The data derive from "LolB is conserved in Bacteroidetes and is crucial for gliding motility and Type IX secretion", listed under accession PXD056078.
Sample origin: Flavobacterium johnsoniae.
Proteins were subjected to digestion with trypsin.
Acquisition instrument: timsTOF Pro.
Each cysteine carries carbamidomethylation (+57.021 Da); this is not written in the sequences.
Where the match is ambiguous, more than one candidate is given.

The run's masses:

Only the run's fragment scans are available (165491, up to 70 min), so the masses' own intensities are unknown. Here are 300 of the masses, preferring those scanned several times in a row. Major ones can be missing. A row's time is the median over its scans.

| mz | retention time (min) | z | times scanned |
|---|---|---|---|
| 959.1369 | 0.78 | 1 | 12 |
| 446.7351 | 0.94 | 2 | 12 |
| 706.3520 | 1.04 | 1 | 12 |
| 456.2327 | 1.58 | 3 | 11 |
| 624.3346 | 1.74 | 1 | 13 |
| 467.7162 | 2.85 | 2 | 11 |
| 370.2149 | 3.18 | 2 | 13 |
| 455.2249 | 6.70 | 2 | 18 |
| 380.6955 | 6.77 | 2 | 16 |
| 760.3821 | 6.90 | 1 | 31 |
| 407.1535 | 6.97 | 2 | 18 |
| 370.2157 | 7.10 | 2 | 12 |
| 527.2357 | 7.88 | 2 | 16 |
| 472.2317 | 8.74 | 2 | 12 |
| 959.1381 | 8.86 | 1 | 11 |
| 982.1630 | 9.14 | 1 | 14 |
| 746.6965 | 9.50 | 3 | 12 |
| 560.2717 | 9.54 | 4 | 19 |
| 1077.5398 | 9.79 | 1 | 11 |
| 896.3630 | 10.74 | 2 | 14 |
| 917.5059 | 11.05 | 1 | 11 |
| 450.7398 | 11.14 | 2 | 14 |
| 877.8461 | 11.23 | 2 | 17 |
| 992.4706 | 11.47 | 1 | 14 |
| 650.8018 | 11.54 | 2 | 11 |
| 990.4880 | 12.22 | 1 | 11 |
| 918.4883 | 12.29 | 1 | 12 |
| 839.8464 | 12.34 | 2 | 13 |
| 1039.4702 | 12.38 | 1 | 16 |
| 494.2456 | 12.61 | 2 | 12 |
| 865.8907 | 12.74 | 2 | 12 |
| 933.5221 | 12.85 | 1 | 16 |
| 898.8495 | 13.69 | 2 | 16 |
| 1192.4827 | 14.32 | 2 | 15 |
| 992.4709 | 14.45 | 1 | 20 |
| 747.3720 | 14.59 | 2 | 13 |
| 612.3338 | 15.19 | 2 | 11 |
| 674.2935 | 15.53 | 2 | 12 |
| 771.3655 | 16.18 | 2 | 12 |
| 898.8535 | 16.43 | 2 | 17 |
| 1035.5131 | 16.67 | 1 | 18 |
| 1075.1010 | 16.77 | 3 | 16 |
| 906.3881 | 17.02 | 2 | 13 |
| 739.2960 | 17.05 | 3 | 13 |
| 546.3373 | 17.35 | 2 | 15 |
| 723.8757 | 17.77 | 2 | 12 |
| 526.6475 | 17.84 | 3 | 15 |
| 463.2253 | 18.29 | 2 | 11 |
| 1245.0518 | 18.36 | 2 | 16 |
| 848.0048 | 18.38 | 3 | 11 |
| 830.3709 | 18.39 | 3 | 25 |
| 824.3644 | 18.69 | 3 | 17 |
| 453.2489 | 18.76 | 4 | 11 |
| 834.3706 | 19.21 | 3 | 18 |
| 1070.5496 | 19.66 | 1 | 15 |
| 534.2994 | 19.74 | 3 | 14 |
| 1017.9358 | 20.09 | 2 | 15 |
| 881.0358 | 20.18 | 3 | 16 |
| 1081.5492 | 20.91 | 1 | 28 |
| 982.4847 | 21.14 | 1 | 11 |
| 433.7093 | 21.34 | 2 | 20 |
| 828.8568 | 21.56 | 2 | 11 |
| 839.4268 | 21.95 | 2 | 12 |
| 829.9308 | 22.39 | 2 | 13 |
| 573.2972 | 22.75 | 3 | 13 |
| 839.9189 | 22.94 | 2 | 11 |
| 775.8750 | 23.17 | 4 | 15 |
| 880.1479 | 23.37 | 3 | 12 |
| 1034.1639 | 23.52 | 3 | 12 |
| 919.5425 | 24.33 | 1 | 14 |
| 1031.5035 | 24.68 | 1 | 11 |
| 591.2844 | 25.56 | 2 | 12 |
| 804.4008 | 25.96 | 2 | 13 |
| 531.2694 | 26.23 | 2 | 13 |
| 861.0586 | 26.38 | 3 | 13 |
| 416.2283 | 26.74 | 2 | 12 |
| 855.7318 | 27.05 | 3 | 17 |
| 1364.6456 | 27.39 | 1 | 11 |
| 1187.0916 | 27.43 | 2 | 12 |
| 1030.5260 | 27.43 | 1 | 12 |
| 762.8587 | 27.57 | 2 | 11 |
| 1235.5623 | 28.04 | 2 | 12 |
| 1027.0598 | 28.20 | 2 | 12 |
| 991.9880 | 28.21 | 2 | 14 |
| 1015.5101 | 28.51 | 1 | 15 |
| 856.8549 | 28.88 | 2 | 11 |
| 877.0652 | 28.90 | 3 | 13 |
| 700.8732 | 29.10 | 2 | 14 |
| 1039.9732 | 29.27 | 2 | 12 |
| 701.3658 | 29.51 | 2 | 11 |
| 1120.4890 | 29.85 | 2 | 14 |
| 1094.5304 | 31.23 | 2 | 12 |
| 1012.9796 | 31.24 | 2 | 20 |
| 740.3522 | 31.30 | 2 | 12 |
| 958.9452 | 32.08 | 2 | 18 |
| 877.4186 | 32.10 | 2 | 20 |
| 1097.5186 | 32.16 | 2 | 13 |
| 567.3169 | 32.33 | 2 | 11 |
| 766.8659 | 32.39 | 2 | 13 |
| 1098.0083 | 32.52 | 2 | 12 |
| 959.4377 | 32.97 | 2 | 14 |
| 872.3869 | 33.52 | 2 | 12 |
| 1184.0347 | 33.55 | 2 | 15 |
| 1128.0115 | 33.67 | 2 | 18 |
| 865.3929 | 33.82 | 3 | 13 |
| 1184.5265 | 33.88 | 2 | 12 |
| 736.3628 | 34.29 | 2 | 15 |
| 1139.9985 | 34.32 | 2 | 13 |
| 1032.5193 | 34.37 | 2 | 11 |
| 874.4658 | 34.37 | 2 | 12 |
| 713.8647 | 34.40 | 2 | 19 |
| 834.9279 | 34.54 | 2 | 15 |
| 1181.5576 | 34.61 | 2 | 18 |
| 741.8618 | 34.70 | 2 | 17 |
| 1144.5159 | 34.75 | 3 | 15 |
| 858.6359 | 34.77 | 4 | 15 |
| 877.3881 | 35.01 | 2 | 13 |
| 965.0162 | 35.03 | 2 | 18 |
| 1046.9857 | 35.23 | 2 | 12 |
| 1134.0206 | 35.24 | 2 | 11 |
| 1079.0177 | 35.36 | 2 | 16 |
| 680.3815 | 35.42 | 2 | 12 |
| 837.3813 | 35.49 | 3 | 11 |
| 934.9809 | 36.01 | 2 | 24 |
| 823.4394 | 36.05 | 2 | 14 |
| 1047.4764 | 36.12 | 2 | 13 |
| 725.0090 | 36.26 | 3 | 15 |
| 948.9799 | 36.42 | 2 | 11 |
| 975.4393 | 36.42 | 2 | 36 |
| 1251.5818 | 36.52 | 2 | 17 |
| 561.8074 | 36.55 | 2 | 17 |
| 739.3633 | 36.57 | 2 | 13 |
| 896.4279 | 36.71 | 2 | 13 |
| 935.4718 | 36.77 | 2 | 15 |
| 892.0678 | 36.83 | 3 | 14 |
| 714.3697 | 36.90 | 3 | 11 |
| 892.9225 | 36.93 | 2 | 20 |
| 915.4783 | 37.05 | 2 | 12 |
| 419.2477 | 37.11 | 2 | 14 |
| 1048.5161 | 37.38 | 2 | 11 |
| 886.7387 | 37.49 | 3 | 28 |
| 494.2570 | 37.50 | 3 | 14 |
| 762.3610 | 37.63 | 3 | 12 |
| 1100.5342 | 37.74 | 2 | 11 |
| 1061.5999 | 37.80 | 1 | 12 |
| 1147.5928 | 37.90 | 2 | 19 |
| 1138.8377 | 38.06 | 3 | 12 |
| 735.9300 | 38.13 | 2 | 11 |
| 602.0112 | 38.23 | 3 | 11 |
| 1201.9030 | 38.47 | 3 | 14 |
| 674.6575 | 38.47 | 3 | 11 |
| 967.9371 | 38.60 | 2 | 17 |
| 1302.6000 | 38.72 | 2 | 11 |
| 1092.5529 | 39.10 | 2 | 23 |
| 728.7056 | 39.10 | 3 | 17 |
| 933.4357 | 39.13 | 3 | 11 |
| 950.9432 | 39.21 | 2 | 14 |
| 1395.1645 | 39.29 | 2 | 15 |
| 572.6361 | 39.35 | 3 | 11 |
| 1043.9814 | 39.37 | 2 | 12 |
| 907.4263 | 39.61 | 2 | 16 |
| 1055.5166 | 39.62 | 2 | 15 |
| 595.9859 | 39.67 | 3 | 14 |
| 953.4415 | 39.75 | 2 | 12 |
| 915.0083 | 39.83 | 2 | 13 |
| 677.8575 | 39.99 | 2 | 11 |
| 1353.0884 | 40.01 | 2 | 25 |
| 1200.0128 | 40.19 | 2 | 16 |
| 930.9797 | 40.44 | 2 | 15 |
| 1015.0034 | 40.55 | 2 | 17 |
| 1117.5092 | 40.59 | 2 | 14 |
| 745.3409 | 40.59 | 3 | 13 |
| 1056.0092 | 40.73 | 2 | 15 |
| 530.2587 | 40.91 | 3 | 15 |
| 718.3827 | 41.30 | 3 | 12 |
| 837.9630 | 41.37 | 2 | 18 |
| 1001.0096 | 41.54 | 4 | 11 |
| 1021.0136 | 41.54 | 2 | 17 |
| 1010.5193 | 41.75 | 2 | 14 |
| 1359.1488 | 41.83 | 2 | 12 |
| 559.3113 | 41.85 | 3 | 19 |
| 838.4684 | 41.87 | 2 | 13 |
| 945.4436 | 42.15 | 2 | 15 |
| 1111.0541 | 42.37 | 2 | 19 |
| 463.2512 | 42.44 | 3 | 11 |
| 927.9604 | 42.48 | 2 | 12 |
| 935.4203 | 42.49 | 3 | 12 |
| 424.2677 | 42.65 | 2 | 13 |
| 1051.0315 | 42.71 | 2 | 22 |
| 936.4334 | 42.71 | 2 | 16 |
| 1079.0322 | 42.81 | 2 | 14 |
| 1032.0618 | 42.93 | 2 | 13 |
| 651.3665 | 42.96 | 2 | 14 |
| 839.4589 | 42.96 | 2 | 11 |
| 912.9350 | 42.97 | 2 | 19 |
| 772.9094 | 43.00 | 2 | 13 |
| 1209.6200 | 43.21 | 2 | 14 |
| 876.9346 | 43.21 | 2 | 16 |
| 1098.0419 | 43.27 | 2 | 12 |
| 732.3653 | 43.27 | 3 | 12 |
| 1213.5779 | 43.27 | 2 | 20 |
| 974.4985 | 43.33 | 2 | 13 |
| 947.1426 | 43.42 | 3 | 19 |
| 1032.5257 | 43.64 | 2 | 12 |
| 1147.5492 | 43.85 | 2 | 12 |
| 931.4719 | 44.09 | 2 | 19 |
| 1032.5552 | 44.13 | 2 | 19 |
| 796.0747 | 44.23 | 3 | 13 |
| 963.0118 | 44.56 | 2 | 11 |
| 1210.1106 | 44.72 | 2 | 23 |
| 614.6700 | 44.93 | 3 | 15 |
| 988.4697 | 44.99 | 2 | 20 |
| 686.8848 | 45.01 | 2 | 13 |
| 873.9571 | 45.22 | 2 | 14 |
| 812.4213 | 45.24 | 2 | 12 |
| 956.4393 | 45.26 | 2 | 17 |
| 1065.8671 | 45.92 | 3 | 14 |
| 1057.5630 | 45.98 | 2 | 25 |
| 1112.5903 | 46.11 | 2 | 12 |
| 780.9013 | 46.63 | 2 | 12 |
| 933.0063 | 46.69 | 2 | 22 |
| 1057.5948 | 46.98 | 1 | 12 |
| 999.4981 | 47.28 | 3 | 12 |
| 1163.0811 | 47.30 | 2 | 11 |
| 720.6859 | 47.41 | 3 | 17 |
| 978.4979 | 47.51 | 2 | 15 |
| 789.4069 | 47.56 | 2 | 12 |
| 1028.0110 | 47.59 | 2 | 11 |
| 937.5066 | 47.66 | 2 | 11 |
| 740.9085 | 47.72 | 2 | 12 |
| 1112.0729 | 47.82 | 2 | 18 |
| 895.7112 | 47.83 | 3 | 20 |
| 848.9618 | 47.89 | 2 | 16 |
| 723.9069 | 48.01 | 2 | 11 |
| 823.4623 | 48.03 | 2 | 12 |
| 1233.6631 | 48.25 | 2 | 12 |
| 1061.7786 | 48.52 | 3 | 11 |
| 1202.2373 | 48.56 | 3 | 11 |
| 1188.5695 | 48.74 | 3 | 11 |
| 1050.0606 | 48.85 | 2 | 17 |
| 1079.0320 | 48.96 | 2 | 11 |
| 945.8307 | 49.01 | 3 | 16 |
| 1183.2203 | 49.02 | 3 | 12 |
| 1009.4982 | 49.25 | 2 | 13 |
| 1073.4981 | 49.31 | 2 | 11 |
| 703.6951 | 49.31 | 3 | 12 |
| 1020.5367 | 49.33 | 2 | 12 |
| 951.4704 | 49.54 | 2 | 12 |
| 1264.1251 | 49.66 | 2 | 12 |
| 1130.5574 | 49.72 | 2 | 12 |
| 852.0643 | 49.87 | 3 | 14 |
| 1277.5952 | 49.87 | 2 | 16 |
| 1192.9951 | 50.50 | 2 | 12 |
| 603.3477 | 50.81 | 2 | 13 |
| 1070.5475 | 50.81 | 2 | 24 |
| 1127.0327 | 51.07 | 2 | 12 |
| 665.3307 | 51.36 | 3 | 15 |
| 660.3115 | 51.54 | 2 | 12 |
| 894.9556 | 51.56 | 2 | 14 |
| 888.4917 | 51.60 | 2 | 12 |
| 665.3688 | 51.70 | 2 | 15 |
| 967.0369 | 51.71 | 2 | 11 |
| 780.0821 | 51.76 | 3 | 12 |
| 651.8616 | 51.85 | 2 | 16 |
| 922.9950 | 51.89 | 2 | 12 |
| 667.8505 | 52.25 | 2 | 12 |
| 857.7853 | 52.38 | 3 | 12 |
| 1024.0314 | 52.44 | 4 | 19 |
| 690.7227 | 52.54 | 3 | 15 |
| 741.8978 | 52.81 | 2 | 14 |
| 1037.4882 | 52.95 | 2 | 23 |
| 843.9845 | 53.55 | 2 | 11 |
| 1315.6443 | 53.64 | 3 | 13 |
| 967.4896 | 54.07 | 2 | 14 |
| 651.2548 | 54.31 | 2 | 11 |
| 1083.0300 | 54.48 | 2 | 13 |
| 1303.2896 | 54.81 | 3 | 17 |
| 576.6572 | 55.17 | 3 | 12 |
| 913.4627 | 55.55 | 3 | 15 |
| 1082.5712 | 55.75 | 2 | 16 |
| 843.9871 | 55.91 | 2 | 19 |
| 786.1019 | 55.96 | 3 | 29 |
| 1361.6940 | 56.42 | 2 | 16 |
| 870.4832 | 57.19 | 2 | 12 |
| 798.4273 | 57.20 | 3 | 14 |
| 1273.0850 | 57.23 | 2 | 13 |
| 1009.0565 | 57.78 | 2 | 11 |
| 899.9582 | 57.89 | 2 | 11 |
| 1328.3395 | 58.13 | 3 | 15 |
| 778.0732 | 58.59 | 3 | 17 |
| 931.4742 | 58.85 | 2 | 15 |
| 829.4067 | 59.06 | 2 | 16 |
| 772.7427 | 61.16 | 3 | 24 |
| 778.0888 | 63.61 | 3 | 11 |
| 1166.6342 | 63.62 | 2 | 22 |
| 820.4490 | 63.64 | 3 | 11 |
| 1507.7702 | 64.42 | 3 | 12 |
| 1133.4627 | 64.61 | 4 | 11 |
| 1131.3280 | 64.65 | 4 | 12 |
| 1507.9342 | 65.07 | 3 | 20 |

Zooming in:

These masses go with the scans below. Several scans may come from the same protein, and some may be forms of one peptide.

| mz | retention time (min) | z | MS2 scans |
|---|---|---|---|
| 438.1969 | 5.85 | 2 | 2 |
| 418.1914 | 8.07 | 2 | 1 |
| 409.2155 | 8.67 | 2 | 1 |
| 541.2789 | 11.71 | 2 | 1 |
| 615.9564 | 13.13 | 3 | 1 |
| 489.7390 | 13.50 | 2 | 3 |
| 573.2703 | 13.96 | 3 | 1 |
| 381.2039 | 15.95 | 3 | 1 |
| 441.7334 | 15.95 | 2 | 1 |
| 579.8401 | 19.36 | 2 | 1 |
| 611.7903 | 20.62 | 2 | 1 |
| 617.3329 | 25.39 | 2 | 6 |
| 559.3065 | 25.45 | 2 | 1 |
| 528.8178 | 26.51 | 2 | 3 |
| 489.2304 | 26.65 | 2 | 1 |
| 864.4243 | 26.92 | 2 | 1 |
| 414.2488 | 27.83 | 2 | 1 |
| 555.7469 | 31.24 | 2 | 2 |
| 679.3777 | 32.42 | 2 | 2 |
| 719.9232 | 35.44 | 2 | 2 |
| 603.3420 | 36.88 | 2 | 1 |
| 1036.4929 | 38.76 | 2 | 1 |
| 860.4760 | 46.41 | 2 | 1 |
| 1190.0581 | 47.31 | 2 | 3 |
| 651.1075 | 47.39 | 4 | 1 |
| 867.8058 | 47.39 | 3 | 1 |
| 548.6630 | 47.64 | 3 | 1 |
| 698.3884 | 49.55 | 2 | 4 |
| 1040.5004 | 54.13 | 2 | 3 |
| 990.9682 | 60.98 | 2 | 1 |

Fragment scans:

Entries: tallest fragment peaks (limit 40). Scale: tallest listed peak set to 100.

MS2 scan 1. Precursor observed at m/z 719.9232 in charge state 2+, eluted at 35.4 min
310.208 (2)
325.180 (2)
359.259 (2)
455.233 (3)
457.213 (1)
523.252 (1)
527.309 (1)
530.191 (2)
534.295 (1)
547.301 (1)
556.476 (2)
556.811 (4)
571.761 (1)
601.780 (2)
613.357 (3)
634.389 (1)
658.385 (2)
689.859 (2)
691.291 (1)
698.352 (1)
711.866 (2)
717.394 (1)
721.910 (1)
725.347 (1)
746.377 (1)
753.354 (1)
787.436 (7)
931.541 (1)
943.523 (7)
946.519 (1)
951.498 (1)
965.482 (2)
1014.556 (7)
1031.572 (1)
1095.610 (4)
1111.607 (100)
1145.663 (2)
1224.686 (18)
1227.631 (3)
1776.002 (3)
Best match: ITIPAGVENGQVIK (99%)
Fragment matches: 359.26 y3+ +VIK, 658.39 y6+ +NGQ, 787.44 y7+ +E, 943.52 y9+ +GV, 1014.56 y10+ +A, 1111.61 y11+ +P, 1224.69 y12+ +I, 527.31 y5-NH3+, 547.30 y11-H2O++, 310.21 b3-H2O+, 634.39 b7-H2O+

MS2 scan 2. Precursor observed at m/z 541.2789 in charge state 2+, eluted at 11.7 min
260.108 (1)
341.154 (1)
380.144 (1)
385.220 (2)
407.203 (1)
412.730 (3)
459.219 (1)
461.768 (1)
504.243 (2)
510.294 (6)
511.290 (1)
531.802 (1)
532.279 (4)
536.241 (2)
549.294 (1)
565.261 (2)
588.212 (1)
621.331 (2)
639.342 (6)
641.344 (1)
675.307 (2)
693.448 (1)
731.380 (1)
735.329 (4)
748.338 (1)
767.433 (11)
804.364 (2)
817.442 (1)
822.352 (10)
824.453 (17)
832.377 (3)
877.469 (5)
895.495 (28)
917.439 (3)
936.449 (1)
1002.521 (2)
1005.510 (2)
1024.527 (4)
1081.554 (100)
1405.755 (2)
Best match: GEAGKEYSIK (99%)
Fragment matches: 510.29 y4+, 639.34 y5+ +E, 767.43 y6+ +K, 824.45 y7+ +G, 412.73 y7++, 895.50 y8+ +A, 1024.53 y9+ +E, 735.33 b7+, 822.35 b8+ +S, 621.33 y5-H2O+, 877.47 y8-H2O+, 804.36 b8-H2O+, 917.44 b9-H2O+, 459.22 b9-H2O++, 532.28 precursor-H2O++, 1081.55 precursor+, 380.14 int(EYS)

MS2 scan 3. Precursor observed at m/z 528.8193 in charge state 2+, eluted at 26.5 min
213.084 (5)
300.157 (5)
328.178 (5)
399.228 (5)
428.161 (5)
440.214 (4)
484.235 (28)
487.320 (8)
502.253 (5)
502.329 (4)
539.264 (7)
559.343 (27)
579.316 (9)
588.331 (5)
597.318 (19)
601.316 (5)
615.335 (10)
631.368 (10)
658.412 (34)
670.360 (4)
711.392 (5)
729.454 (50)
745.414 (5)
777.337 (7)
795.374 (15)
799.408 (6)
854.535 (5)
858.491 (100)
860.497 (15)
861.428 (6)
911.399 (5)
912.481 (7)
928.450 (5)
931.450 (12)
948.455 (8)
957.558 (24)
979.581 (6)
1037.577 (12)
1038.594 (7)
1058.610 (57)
Best match: VVEAVTTIPK (99%)
Fragment matches: 559.34 y5+, 658.41 y6+ +V, 729.45 y7+ +A, 858.49 y8+ +E, 957.56 y9+ +V, 300.16 int(VEA)

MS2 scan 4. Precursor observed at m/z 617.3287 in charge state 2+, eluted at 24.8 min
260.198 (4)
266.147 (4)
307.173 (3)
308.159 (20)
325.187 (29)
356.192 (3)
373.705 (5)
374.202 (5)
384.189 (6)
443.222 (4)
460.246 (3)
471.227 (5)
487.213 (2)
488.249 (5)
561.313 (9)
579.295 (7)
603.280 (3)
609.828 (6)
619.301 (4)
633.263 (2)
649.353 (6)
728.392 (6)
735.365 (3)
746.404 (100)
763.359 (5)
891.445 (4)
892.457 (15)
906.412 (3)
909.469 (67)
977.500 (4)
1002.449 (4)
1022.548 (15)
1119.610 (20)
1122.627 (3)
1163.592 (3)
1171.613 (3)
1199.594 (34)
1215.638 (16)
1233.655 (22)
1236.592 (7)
Best match: NPIYPSNTSLK (99%)
Fragment matches: 260.20 y2+ +LK, 649.35 y6+, 746.40 y7+ +P, 373.71 y7++, 909.47 y8+ +Y, 1022.55 y9+ +I, 1119.61 y10+ +P, 325.19 b3+ +NPI, 488.25 b4+ +Y, 728.39 y7-H2O+, 891.45 y8-H2O+, 307.17 b3-H2O+, 308.16 b3-NH3+, 471.23 b4-NH3+, 1233.66 precursor+, 487.21 int(PSNTS)

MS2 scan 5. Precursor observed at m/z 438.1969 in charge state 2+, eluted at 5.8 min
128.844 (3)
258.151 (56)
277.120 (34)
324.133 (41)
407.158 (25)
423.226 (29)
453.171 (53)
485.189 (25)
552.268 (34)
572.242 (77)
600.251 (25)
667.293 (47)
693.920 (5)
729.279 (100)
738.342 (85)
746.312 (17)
Best match: HADEFEK (99%)
Fragment matches: 423.23 y3+ +FEK, 552.27 y4+ +E, 667.29 y5+ +D, 738.34 y6+ +A, 324.13 b3+ +HAD, 453.17 b4+ +E, 600.25 b5+ +F, 729.28 b6+ +E, 277.12 int(EF)

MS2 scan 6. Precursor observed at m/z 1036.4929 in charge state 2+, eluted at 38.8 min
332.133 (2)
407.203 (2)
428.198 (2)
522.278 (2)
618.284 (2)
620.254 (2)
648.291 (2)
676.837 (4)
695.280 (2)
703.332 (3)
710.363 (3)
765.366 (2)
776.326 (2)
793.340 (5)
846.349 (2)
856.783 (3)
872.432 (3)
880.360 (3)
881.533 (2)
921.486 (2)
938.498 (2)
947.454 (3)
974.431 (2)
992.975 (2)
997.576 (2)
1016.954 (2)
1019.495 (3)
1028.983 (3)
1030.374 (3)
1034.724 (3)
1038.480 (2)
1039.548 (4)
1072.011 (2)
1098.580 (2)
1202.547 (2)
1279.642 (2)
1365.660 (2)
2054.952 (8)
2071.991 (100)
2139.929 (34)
Best match: GNASQTSFSPTGVQTSLMMK (60%)
Fragment matches: 522.28 y4+, 710.36 y6+ +TS, 1279.64 y12+, 793.34 b8+, 776.33 b8-NH3+, 2071.99 precursor+

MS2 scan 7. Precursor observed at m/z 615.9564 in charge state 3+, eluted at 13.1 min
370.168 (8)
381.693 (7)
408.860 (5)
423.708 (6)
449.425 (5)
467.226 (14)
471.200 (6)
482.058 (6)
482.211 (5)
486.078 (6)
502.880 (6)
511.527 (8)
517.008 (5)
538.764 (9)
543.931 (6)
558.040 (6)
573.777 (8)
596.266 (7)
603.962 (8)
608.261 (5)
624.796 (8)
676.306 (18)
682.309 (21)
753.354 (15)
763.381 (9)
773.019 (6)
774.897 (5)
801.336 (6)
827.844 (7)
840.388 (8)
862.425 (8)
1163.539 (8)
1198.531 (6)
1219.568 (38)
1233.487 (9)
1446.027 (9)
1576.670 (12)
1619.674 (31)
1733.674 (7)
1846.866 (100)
Best match: IIMHHETSGSATNYER (90%)
Fragment matches: 467.23 y3+ +YER, 682.31 y5+ +TN, 753.35 y6+ +A, 840.39 y7+ +S, 676.31 y12++, 1619.67 y14+ +MH, 862.43 b7+, 801.34 y14-H2O++, 573.78 b11-H2O++

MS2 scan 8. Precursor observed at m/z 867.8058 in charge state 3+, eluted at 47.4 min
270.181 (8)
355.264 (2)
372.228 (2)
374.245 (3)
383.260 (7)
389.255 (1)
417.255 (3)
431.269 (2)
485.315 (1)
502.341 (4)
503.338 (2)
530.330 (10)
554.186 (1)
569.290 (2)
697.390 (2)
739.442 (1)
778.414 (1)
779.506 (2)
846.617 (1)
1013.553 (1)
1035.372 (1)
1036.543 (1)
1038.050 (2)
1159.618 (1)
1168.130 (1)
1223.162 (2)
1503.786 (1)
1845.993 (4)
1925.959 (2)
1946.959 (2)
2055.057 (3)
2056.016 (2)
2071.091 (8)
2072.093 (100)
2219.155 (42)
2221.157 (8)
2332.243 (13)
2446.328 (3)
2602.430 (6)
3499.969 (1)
Best match: GVILFPETQLKPYFNDGSVIHVK (90%)
Fragment matches: 739.44 y7+, 1503.79 y13+, 1845.99 y16+ +TQL, 2072.09 y18+ +PE, 1036.54 y18++, 2332.24 y20+ +LF, 1223.16 y21++ +I, 270.18 b3+ +GVI, 383.26 b4+ +L, 530.33 b5+ +F, 2219.16 b20+, 2055.06 y18-NH3+, 502.34 a5+, 374.25 int(ILF), 569.29 int(PETQL), 697.39 int(PETQLK)

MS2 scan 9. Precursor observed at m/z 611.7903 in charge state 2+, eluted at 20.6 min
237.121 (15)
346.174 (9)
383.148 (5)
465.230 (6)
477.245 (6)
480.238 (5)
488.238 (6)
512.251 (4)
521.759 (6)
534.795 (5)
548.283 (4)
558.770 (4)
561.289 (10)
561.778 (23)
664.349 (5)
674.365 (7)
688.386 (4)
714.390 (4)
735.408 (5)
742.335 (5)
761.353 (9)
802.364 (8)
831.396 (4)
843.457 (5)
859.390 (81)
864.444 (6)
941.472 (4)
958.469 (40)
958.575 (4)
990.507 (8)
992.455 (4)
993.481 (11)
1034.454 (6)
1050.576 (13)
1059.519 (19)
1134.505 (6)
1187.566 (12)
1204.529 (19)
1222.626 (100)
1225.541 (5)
Best match: YTVGNSAYGYK (90%)
Fragment matches: 802.36 y7+, 859.39 y8+ +G, 958.47 y9+ +V, 1059.52 y10+ +T, 512.25 y4-H2O+, 346.17 b3-H2O+, 237.12 a2+

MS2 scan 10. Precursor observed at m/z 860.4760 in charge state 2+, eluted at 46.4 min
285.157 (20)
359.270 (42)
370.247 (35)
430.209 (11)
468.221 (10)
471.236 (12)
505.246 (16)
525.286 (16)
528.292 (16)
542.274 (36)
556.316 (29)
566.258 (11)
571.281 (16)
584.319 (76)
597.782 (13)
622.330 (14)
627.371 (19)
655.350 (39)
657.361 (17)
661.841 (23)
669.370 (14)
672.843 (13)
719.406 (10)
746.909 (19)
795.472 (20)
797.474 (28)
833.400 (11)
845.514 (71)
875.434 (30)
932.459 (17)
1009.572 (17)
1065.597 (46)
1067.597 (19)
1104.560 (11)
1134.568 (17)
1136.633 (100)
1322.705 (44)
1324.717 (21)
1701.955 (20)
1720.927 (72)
Best match: GGIGIWAGYGQSTIIVK (99%)
Fragment matches: 359.27 y3+ +IVK, 845.51 y8+, 1065.60 y10+ +GY, 1136.63 y11+ +A, 1322.71 y12+ +W, 746.91 y14++ +GI, 285.16 b4+, 584.32 b6+ +IW, 655.35 b7+ +A, 875.43 b9+ +GY, 932.46 b10+ +G

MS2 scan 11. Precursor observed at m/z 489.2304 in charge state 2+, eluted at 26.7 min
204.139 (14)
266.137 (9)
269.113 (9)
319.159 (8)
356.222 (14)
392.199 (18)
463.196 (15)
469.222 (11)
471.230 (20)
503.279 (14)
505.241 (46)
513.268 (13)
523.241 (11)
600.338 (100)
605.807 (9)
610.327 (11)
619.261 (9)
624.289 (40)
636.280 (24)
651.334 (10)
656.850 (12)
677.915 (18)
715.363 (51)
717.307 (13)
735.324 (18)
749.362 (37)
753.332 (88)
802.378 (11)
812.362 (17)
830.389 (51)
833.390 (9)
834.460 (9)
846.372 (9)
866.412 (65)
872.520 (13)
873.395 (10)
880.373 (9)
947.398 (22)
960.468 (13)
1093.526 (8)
Best match: FDDPLNEK (70%); else FDDPVQEK (15%)
Different peptides fit this precursor.
Fragment matches (best match): 503.28 y4+, 600.34 y5+ +P, 715.36 y6+ +D, 830.39 y7+ +D

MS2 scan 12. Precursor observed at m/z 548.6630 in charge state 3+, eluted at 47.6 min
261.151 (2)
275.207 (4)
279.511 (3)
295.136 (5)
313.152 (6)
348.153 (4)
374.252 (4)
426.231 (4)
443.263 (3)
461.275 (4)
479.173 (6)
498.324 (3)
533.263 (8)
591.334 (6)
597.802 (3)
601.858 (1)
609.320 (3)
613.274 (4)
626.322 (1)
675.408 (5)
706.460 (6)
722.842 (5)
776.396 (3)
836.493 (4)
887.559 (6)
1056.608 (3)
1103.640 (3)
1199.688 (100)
Best match: AFLLPSQLVTIADKK (90%)
Fragment matches: 275.21 y2+ +KK, 461.28 y4+ +AD, 675.41 y6+ +TI, 887.56 y8+ +LV, 1199.69 y11+ +PSQ, 443.26 y4-H2O+, 313.15 int(PSQ)

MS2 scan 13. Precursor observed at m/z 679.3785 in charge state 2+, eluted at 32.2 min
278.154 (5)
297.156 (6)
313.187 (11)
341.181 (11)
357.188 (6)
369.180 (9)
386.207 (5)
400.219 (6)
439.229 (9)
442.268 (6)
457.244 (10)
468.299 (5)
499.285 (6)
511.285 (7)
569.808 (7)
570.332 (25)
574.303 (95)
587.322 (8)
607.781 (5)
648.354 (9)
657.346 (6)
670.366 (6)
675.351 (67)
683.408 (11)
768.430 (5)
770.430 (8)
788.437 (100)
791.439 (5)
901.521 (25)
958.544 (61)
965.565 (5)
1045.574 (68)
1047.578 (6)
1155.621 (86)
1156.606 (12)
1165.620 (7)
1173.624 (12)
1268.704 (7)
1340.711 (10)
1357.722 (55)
Best match: AIQSGIITPQAMK (99%)
Fragment matches: 278.15 y2+ +MK, 574.30 y5+ +PQA, 675.35 y6+ +T, 788.44 y7+ +I, 901.52 y8+ +I, 958.54 y9+ +G, 1045.57 y10+ +S, 1173.62 y11+ +Q, 587.32 y11++, 313.19 b3+ +AIQ, 400.22 b4+ +S, 457.24 b5+ +G, 570.33 b6+ +I, 683.41 b7+ +I, 657.35 y6-H2O+, 770.43 y7-H2O+, 386.21 y7-NH3++, 1155.62 y11-H2O+, 1156.61 y11-NH3+, 1268.70 y12-H2O+, 439.23 b5-H2O+, 670.37 precursor-H2O++, 297.16 int(PQA)

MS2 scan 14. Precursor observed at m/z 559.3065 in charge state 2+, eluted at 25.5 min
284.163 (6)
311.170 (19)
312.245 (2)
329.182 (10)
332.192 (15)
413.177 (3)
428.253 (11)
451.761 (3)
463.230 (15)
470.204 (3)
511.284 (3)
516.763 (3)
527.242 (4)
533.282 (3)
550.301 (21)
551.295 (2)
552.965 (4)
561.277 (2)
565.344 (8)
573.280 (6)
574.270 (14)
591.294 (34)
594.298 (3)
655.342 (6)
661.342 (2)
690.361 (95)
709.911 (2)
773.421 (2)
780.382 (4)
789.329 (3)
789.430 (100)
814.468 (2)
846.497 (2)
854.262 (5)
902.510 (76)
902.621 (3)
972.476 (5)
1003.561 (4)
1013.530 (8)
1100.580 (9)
Best match: NTIVVQMGGAK (99%)
Fragment matches: 332.19 y4+, 463.23 y5+ +M, 591.29 y6+ +Q, 690.36 y7+ +V, 789.43 y8+ +V, 902.51 y9+ +I, 451.76 y9++, 1003.56 y10+ +T, 329.18 b3+ +NTI, 428.25 b4+ +V, 574.27 y6-NH3+, 311.17 b3-H2O+, 550.30 precursor-H2O++

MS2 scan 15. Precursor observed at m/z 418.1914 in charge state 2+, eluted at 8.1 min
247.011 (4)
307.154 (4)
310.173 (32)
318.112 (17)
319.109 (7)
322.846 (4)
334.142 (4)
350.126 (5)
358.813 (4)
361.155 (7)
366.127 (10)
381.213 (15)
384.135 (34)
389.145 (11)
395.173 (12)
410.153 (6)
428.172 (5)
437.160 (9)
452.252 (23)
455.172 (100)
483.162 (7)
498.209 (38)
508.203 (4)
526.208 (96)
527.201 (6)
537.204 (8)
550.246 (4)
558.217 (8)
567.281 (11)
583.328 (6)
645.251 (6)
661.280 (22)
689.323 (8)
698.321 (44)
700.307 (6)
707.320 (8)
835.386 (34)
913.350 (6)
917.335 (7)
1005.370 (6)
Best match: HMDAAYK (99%)
Fragment matches: 310.17 y2+ +YK, 381.21 y3+ +A, 452.25 y4+ +A, 567.28 y5+ +D, 698.32 y6+ +M, 384.14 b3+ +HMD, 455.17 b4+ +A, 526.21 b5+ +A, 550.25 y5-NH3+, 366.13 b3-H2O+, 437.16 b4-H2O+, 508.20 b5-H2O+, 318.11 int(MDA)

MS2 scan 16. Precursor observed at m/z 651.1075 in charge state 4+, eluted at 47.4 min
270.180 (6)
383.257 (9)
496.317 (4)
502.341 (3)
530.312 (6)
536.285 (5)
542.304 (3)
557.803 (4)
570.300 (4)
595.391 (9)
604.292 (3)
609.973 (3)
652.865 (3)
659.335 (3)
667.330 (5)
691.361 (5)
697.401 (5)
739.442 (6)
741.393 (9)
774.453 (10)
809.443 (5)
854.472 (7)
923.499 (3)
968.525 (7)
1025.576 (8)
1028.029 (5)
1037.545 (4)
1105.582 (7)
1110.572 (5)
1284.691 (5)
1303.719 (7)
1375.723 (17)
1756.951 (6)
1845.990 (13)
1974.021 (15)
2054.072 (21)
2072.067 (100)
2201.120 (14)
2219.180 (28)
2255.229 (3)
Same neutral mass as scan 8, in a different charge state and at about the same time. The peaks in common include scan 8's b3+, b20+, y7+, y16+ and y18+.
Best match: GVILFPETQLKPYFNDGSVIHVK (90%)
Fragment matches: 496.32 y4+, 595.39 y5+ +V, 739.44 y7+ +GS, 854.47 y8+ +D, 968.53 y9+ +N, 1375.72 y12+ +PYF, 1845.99 y16+, 923.50 y16++, 2072.07 y18+ +PE, 691.36 y18+++, 270.18 b3+ +GVI, 2219.18 b20+, 2054.07 y18-H2O+, 1028.03 y18-NH3++, 2201.12 b20-H2O+, 536.29 int(KPYF)

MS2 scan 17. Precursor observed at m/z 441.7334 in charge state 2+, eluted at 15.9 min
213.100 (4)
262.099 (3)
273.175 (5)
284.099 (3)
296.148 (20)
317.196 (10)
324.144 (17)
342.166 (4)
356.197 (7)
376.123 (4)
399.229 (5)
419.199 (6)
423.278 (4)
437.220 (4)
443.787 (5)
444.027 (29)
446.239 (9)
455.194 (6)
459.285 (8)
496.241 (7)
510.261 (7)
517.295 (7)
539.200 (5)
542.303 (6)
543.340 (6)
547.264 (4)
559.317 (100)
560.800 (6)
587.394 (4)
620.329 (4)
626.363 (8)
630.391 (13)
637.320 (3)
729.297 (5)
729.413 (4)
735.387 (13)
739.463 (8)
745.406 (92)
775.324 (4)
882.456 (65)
Best match: HWIEAAR (99%)
Fragment matches: 317.20 y3+ +AAR, 446.24 y4+ +E, 559.32 y5+ +I, 745.41 y6+ +W, 324.14 b2+ +HW, 637.32 b5+ +IEA, 542.30 y5-NH3+, 296.15 a2+

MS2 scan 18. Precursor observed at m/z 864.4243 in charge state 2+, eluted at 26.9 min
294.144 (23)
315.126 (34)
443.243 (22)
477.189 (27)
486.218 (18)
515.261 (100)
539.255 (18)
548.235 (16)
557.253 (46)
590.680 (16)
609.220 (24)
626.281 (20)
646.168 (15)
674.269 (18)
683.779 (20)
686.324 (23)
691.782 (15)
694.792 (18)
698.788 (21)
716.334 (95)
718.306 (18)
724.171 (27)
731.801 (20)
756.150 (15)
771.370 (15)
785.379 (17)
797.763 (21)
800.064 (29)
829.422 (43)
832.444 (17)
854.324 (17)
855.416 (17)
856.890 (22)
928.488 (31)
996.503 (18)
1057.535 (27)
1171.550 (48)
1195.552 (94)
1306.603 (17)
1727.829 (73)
Best match: EINEANEVLSNPENR (90%)
Fragment matches: 515.26 y4+, 716.33 y6+ +SN, 829.42 y7+ +L, 928.49 y8+ +V, 1057.54 y9+ +E, 1171.55 y10+ +N, 686.32 y12++ +EA, 486.22 b4+, 557.25 b5+ +A, 539.26 b5-H2O+, 1195.55 b11-H2O+, 855.42 precursor-H2O++, 1727.83 precursor+

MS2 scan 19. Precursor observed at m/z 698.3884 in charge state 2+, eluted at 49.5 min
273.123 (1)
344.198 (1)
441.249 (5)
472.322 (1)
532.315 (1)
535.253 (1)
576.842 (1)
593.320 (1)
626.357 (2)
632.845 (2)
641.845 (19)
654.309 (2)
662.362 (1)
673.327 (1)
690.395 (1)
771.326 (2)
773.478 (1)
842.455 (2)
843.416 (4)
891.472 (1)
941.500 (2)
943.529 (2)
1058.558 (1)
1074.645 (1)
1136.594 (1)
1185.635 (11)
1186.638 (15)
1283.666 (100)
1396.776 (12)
Best match: IPPFVYFGNTLK (99%)
Fragment matches: 532.32 y5+, 842.46 y7+ +YF, 941.50 y8+ +V, 1185.64 y10+ +PF, 593.32 y10++, 641.85 y11++ +P, 1136.59 b10+, 662.36 y6-NH3+, 632.85 y11-H2O++, 273.12 int(GNT), 344.20 int(PFV), 441.25 int(PPFV), 1186.64 y10+ iso1

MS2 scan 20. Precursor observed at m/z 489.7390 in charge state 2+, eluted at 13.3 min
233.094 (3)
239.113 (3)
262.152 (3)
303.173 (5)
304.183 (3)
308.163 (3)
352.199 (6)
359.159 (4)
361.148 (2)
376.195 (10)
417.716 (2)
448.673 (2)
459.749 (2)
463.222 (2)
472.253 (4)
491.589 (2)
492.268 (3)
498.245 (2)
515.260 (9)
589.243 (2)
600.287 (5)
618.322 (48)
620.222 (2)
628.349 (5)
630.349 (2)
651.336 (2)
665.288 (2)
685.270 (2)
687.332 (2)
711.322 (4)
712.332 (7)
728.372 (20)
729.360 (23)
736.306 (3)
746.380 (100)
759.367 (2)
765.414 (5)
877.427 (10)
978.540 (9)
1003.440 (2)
Best match: none found

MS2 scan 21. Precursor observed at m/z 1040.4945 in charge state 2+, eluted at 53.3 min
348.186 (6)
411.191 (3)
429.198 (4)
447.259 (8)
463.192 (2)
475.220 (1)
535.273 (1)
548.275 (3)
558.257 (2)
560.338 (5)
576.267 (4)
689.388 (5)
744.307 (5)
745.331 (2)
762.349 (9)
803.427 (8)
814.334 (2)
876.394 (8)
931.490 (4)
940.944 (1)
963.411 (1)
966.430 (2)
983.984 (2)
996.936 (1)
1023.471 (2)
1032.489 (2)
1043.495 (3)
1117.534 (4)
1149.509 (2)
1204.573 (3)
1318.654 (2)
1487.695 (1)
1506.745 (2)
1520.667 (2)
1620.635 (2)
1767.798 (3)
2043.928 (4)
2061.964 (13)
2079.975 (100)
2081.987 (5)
Best match: EALDFWNSWQNEIVNSK (99%)
Fragment matches: 348.19 y3+ +NSK, 447.26 y4+ +V, 560.34 y5+ +I, 689.39 y6+ +E, 803.43 y7+ +N, 931.49 y8+ +Q, 1318.65 y11+ +NSW, 429.20 b4+, 576.27 b5+ +F, 762.35 b6+ +W, 876.39 b7+ +N, 963.41 b8+ +S, 1149.51 b9+ +W, 1520.67 b12+ +QNE, 1487.70 y12-NH3+, 411.19 b4-H2O+, 558.26 b5-H2O+, 548.28 a5+, 2079.98 precursor+

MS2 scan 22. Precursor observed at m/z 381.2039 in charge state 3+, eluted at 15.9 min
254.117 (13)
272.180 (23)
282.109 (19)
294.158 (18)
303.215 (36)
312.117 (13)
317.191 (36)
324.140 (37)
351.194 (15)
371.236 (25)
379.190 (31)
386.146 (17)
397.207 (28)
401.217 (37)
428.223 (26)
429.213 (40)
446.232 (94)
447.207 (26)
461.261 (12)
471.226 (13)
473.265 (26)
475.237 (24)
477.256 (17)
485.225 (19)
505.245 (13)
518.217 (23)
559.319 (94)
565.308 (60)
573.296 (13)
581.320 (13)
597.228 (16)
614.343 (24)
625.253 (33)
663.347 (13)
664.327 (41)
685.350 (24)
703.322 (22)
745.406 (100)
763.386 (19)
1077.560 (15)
Relative to scan 17, this peptide measures about 259.14 Da heavier. Recurring here: that scan's y3+, y4+, y5+ and y6+.
Best match: MKHWIEAAR (99%)
Fragment matches: 317.19 y3+ +AAR, 446.23 y4+ +E, 559.32 y5+ +I, 745.41 y6+ +W, 397.21 b3+ +MKH, 428.22 y4-H2O+, 429.21 y4-NH3+, 379.19 b3-H2O+, 475.24 b8-H2O++

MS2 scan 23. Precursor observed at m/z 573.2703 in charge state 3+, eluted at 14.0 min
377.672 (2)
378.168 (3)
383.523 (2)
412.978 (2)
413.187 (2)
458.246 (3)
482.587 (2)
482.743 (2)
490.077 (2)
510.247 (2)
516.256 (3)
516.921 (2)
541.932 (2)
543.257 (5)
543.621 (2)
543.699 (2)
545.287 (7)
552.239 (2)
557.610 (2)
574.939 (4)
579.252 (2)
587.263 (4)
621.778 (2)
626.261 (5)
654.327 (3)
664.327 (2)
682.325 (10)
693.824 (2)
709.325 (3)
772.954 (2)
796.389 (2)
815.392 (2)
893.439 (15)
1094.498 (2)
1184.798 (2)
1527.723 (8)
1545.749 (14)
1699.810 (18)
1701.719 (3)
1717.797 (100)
Best match: GDKGHMQAPNHSPWR (99%)
Fragment matches: 458.25 y3+ +PWR, 545.29 y4+ +S, 796.39 y6+ +NH, 893.44 y7+ +P, 482.74 y8++ +A, 709.33 y12++, 1545.75 y13+ +K, 626.26 b6+, 377.67 b7++ +Q, 413.19 b8++ +A, 587.26 b11++ +PNH, 664.33 y5-H2O+, 1527.72 y13-H2O+, 621.78 b12-H2O++, 1717.80 precursor+

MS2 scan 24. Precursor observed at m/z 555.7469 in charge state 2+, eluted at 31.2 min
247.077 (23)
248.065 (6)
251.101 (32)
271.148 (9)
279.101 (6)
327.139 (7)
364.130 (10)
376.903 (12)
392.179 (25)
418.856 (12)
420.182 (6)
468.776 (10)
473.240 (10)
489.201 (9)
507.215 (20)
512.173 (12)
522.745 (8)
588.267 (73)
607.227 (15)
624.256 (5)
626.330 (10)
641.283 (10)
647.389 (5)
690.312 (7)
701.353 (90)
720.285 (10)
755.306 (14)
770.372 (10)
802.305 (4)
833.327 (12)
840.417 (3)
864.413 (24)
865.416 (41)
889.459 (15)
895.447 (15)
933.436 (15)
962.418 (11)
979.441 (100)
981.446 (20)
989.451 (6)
Best match: MDYIDYYK (99%)
Fragment matches: 473.24 y3+ +YYK, 588.27 y4+ +D, 701.35 y5+ +I, 864.41 y6+ +Y, 979.44 y7+ +D, 247.08 b2+ +MD, 962.42 y7-NH3+, 392.18 int(DYI)

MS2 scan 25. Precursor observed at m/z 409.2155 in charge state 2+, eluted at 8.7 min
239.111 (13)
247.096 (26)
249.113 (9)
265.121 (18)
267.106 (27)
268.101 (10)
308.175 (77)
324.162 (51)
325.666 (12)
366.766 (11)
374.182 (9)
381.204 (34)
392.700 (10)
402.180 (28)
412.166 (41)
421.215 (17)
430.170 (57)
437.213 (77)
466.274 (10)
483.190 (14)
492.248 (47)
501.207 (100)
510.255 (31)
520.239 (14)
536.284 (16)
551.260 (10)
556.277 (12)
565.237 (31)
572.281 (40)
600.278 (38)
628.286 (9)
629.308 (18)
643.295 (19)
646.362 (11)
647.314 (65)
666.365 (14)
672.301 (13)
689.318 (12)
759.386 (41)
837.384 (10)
Best match: GLHEYAK (90%)
Fragment matches: 510.26 y4+, 647.31 y5+ +H, 324.16 y5++, 308.18 b3+ +GLH, 437.21 b4+ +E, 600.28 b5+ +Y, 492.25 y4-H2O+, 629.31 y5-H2O+, 572.28 a5+, 430.17 int(HEY), 501.21 int(HEYA)

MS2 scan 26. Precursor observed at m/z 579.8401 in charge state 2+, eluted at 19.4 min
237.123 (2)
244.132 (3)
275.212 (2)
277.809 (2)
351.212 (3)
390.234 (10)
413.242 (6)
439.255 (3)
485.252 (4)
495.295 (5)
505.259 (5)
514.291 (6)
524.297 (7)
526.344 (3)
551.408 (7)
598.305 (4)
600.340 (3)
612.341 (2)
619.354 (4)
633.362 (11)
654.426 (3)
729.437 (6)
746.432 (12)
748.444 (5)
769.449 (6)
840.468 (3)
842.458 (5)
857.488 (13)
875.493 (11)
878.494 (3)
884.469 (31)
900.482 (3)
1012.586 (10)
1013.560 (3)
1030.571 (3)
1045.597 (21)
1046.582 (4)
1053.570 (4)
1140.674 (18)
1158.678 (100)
Best match: LGLELKDDKK (99%)
Fragment matches: 275.21 y2+ +KK, 390.23 y3+ +D, 505.26 y4+ +D, 633.36 y5+ +K, 746.43 y6+ +L, 875.49 y7+ +E, 1045.60 y9+ +GL, 413.24 b4+, 654.43 b6+ +LK, 769.45 b7+ +D, 884.47 b8+ +D, 1012.59 b9+ +K, 857.49 y7-H2O+, 514.29 y9-H2O++, 1158.68 precursor+, 244.13 int(KD)

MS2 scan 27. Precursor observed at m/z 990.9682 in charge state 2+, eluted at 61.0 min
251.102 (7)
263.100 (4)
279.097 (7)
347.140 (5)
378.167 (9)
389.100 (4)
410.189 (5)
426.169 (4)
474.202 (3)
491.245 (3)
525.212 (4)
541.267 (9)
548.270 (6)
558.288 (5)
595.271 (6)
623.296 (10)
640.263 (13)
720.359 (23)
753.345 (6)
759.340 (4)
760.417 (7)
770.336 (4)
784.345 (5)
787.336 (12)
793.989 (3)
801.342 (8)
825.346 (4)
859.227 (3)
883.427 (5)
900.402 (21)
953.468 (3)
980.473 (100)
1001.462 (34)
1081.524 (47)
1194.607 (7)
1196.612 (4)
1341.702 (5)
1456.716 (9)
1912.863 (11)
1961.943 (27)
Best match: DYVFDFLTPYPDFDVK (99%)
Fragment matches: 623.30 y5+, 720.36 y6+ +P, 883.43 y7+ +Y, 980.47 y8+ +P, 1081.52 y9+ +T, 541.27 y9++, 1194.61 y10+ +L, 1456.72 y12+ +DF, 279.10 b2+ +DY, 378.17 b3+ +V, 640.26 b5+ +FD, 787.34 b6+ +F, 900.40 b7+ +L, 1001.46 b8+ +T, 491.25 y4-NH3+, 251.10 a2+, 759.34 a6+

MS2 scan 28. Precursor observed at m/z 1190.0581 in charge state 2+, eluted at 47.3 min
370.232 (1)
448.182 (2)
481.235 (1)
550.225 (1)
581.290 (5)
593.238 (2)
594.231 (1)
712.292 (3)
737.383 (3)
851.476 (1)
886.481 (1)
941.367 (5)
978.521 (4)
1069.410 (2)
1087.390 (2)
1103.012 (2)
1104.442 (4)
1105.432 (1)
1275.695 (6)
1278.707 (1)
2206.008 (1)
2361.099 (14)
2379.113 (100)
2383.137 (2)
Best match: SSWSYTNDYPTVQLGVTDFAK (90%)
Fragment matches: 581.29 y5+, 737.38 y7+ +GV, 978.52 y9+ +QL, 1275.70 y12+ +PTV, 1103.01 y19++, 448.18 b4+, 712.29 b6+ +YT, 941.37 b8+ +ND, 1104.44 b9+ +Y, 593.24 b5-H2O+, 1087.39 b9-NH3+, 2379.11 precursor+

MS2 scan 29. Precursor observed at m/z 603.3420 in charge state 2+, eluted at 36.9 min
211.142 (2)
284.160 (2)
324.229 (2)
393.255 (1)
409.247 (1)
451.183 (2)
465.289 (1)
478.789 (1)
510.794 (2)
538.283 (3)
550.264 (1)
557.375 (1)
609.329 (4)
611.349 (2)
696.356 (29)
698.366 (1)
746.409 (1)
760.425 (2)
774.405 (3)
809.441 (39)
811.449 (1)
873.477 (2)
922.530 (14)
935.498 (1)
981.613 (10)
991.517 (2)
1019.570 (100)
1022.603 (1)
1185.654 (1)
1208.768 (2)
Best match: SVPLISAEYVK (99%)
Fragment matches: 409.25 y3+ +YVK, 538.28 y4+ +E, 609.33 y5+ +A, 696.36 y6+ +S, 809.44 y7+ +I, 922.53 y8+ +L, 1019.57 y9+ +P, 284.16 b3+ +SVP, 211.14 int(PL), 324.23 int(PLI), 451.18 int(SAEY)

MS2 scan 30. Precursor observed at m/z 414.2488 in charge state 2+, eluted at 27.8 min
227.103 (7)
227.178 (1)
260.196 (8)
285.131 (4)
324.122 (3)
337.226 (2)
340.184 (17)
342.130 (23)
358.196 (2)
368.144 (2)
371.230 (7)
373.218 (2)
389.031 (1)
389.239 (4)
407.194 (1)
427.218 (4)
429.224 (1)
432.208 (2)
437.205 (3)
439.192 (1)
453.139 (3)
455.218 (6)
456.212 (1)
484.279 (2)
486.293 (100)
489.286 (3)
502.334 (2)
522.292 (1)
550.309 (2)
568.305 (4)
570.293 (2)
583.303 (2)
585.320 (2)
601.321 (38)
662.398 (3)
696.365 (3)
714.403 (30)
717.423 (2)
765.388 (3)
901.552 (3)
Best match: LLDPELK (99%)
Fragment matches: 260.20 y2+ +LK, 389.24 y3+ +E, 486.29 y4+ +P, 601.32 y5+ +D, 714.40 y6+ +L, 227.18 b2+ +LL, 568.31 b5+ +DPE, 371.23 y3-H2O+, 583.30 y5-H2O+, 227.10 int(PE), 324.12 int(DPE-H2O), 342.13 int(DPE), 455.22 int(LDPE)

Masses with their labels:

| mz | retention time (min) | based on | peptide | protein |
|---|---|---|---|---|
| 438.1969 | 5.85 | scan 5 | HADEFEK | Chaperone DnaJ domain protein (A5FHB1) |
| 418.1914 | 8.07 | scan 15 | HMDAAYK | Candidate alpha-glucosidase Glycoside hydrolase family 97 (A5FK37) |
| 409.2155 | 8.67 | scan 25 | GLHEYAK | Candidate alpha-glucosidase Glycoside hydrolase family 97 (A5FK37) |
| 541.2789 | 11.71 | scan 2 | GEAGKEYSIK | Hypothetical lipoprotein (A5FJ97) |
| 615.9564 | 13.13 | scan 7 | IIMHHETSGSATNYER | a variant or close relative of Candidate alpha-glucosidase Glycoside hydrolase family 97 (A5FK37) |
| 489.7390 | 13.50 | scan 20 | unlabelled | - |
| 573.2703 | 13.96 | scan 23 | GDKGHMQAPNHSPWR | Candidate alpha-glucosidase Glycoside hydrolase family 97 (A5FK37) |
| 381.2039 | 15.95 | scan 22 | MKHWIEAAR | menA |
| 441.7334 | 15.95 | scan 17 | HWIEAAR | menA |
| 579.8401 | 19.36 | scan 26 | LGLELKDDKK | Candidate alpha-glucosidase Glycoside hydrolase family 97 (A5FK37) |
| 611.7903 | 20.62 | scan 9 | YTVGNSAYGYK | menA |
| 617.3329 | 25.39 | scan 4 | NPIYPSNTSLK | Hypothetical lipoprotein (A5FJ97) |
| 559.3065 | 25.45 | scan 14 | NTIVVQMGGAK | menA |
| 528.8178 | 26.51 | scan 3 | VVEAVTTIPK | Hypothetical lipoprotein (A5FJ97) |
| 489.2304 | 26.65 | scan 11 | FDDPLNEK (uncertain) | Hypothetical lipoprotein (A5FJ97), if the peptide is right |
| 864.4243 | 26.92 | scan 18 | EINEANEVLSNPENR | Chaperone DnaJ domain protein (A5FHB1) |
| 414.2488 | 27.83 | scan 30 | LLDPELK | menA |
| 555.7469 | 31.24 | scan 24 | MDYIDYYK | Chaperone DnaJ domain protein (A5FHB1) |
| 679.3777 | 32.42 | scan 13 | AIQSGIITPQAMK | menA |
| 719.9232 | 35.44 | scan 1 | ITIPAGVENGQVIK | Chaperone DnaJ domain protein (A5FHB1) |
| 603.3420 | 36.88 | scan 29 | SVPLISAEYVK | Hypothetical lipoprotein (A5FJ97) |
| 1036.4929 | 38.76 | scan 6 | GNASQTSFSPTGVQTSLMMK (uncertain) | a variant or close relative of Candidate alpha-glucosidase Glycoside hydrolase family 97 (A5FK37), if the peptide is right |
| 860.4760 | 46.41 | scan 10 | GGIGIWAGYGQSTIIVK | Hypothetical lipoprotein (A5FJ97) |
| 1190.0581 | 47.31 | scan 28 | SSWSYTNDYPTVQLGVTDFAK | Candidate alpha-glucosidase Glycoside hydrolase family 97 (A5FK37) |
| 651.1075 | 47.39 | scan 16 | GVILFPETQLKPYFNDGSVIHVK | Hypothetical lipoprotein (A5FJ97) |
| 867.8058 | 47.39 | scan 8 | GVILFPETQLKPYFNDGSVIHVK | Hypothetical lipoprotein (A5FJ97) |
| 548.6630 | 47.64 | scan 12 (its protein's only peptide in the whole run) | AFLLPSQLVTIADKK | Uncharacterized iron-regulated membrane protein (A0A1M5QHB0) (rests on one peptide) |
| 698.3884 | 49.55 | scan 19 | IPPFVYFGNTLK | Hypothetical lipoprotein (A5FJ97) |
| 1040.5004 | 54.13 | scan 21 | EALDFWNSWQNEIVNSK | Hypothetical lipoprotein (A5FJ97) |
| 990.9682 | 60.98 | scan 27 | DYVFDFLTPYPDFDVK | Candidate alpha-glucosidase Glycoside hydrolase family 97 (A5FK37) |

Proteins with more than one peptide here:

- Scans 1, 5, 18 and 24: 4 peptides of Chaperone DnaJ domain protein (Fjoh_2374, A5FHB1). These scans cover residues 1-8, 49-63, 75-81 and 168-181 of its 306 residues.
- Scans 2, 3, 4, 8, 10, 16, 19, 21 and 29: 8 peptides of Hypothetical lipoprotein (Fjoh_1697, A5FJ97). These scans cover residues 92-113, 120-140, 202-224, 231-258 and 263-279 of its 284 residues. Scan 11 may belong here too.
- Scans 7, 15, 23, 25, 26, 27 and 28: 7 peptides of Candidate alpha-glucosidase Glycoside hydrolase family 97 (Fjoh_1400, A5FK37) or of its close relatives. Scan 6 may belong here too.
- Scans 9, 13, 14, 17, 22 and 30: 6 peptides of 1,4-dihydroxy-2-naphthoate octaprenyltransferase (menA, A5FG71). These scans cover residues 1-9, 85-97, 144-154, 217-227 and 281-287 of its 320 residues.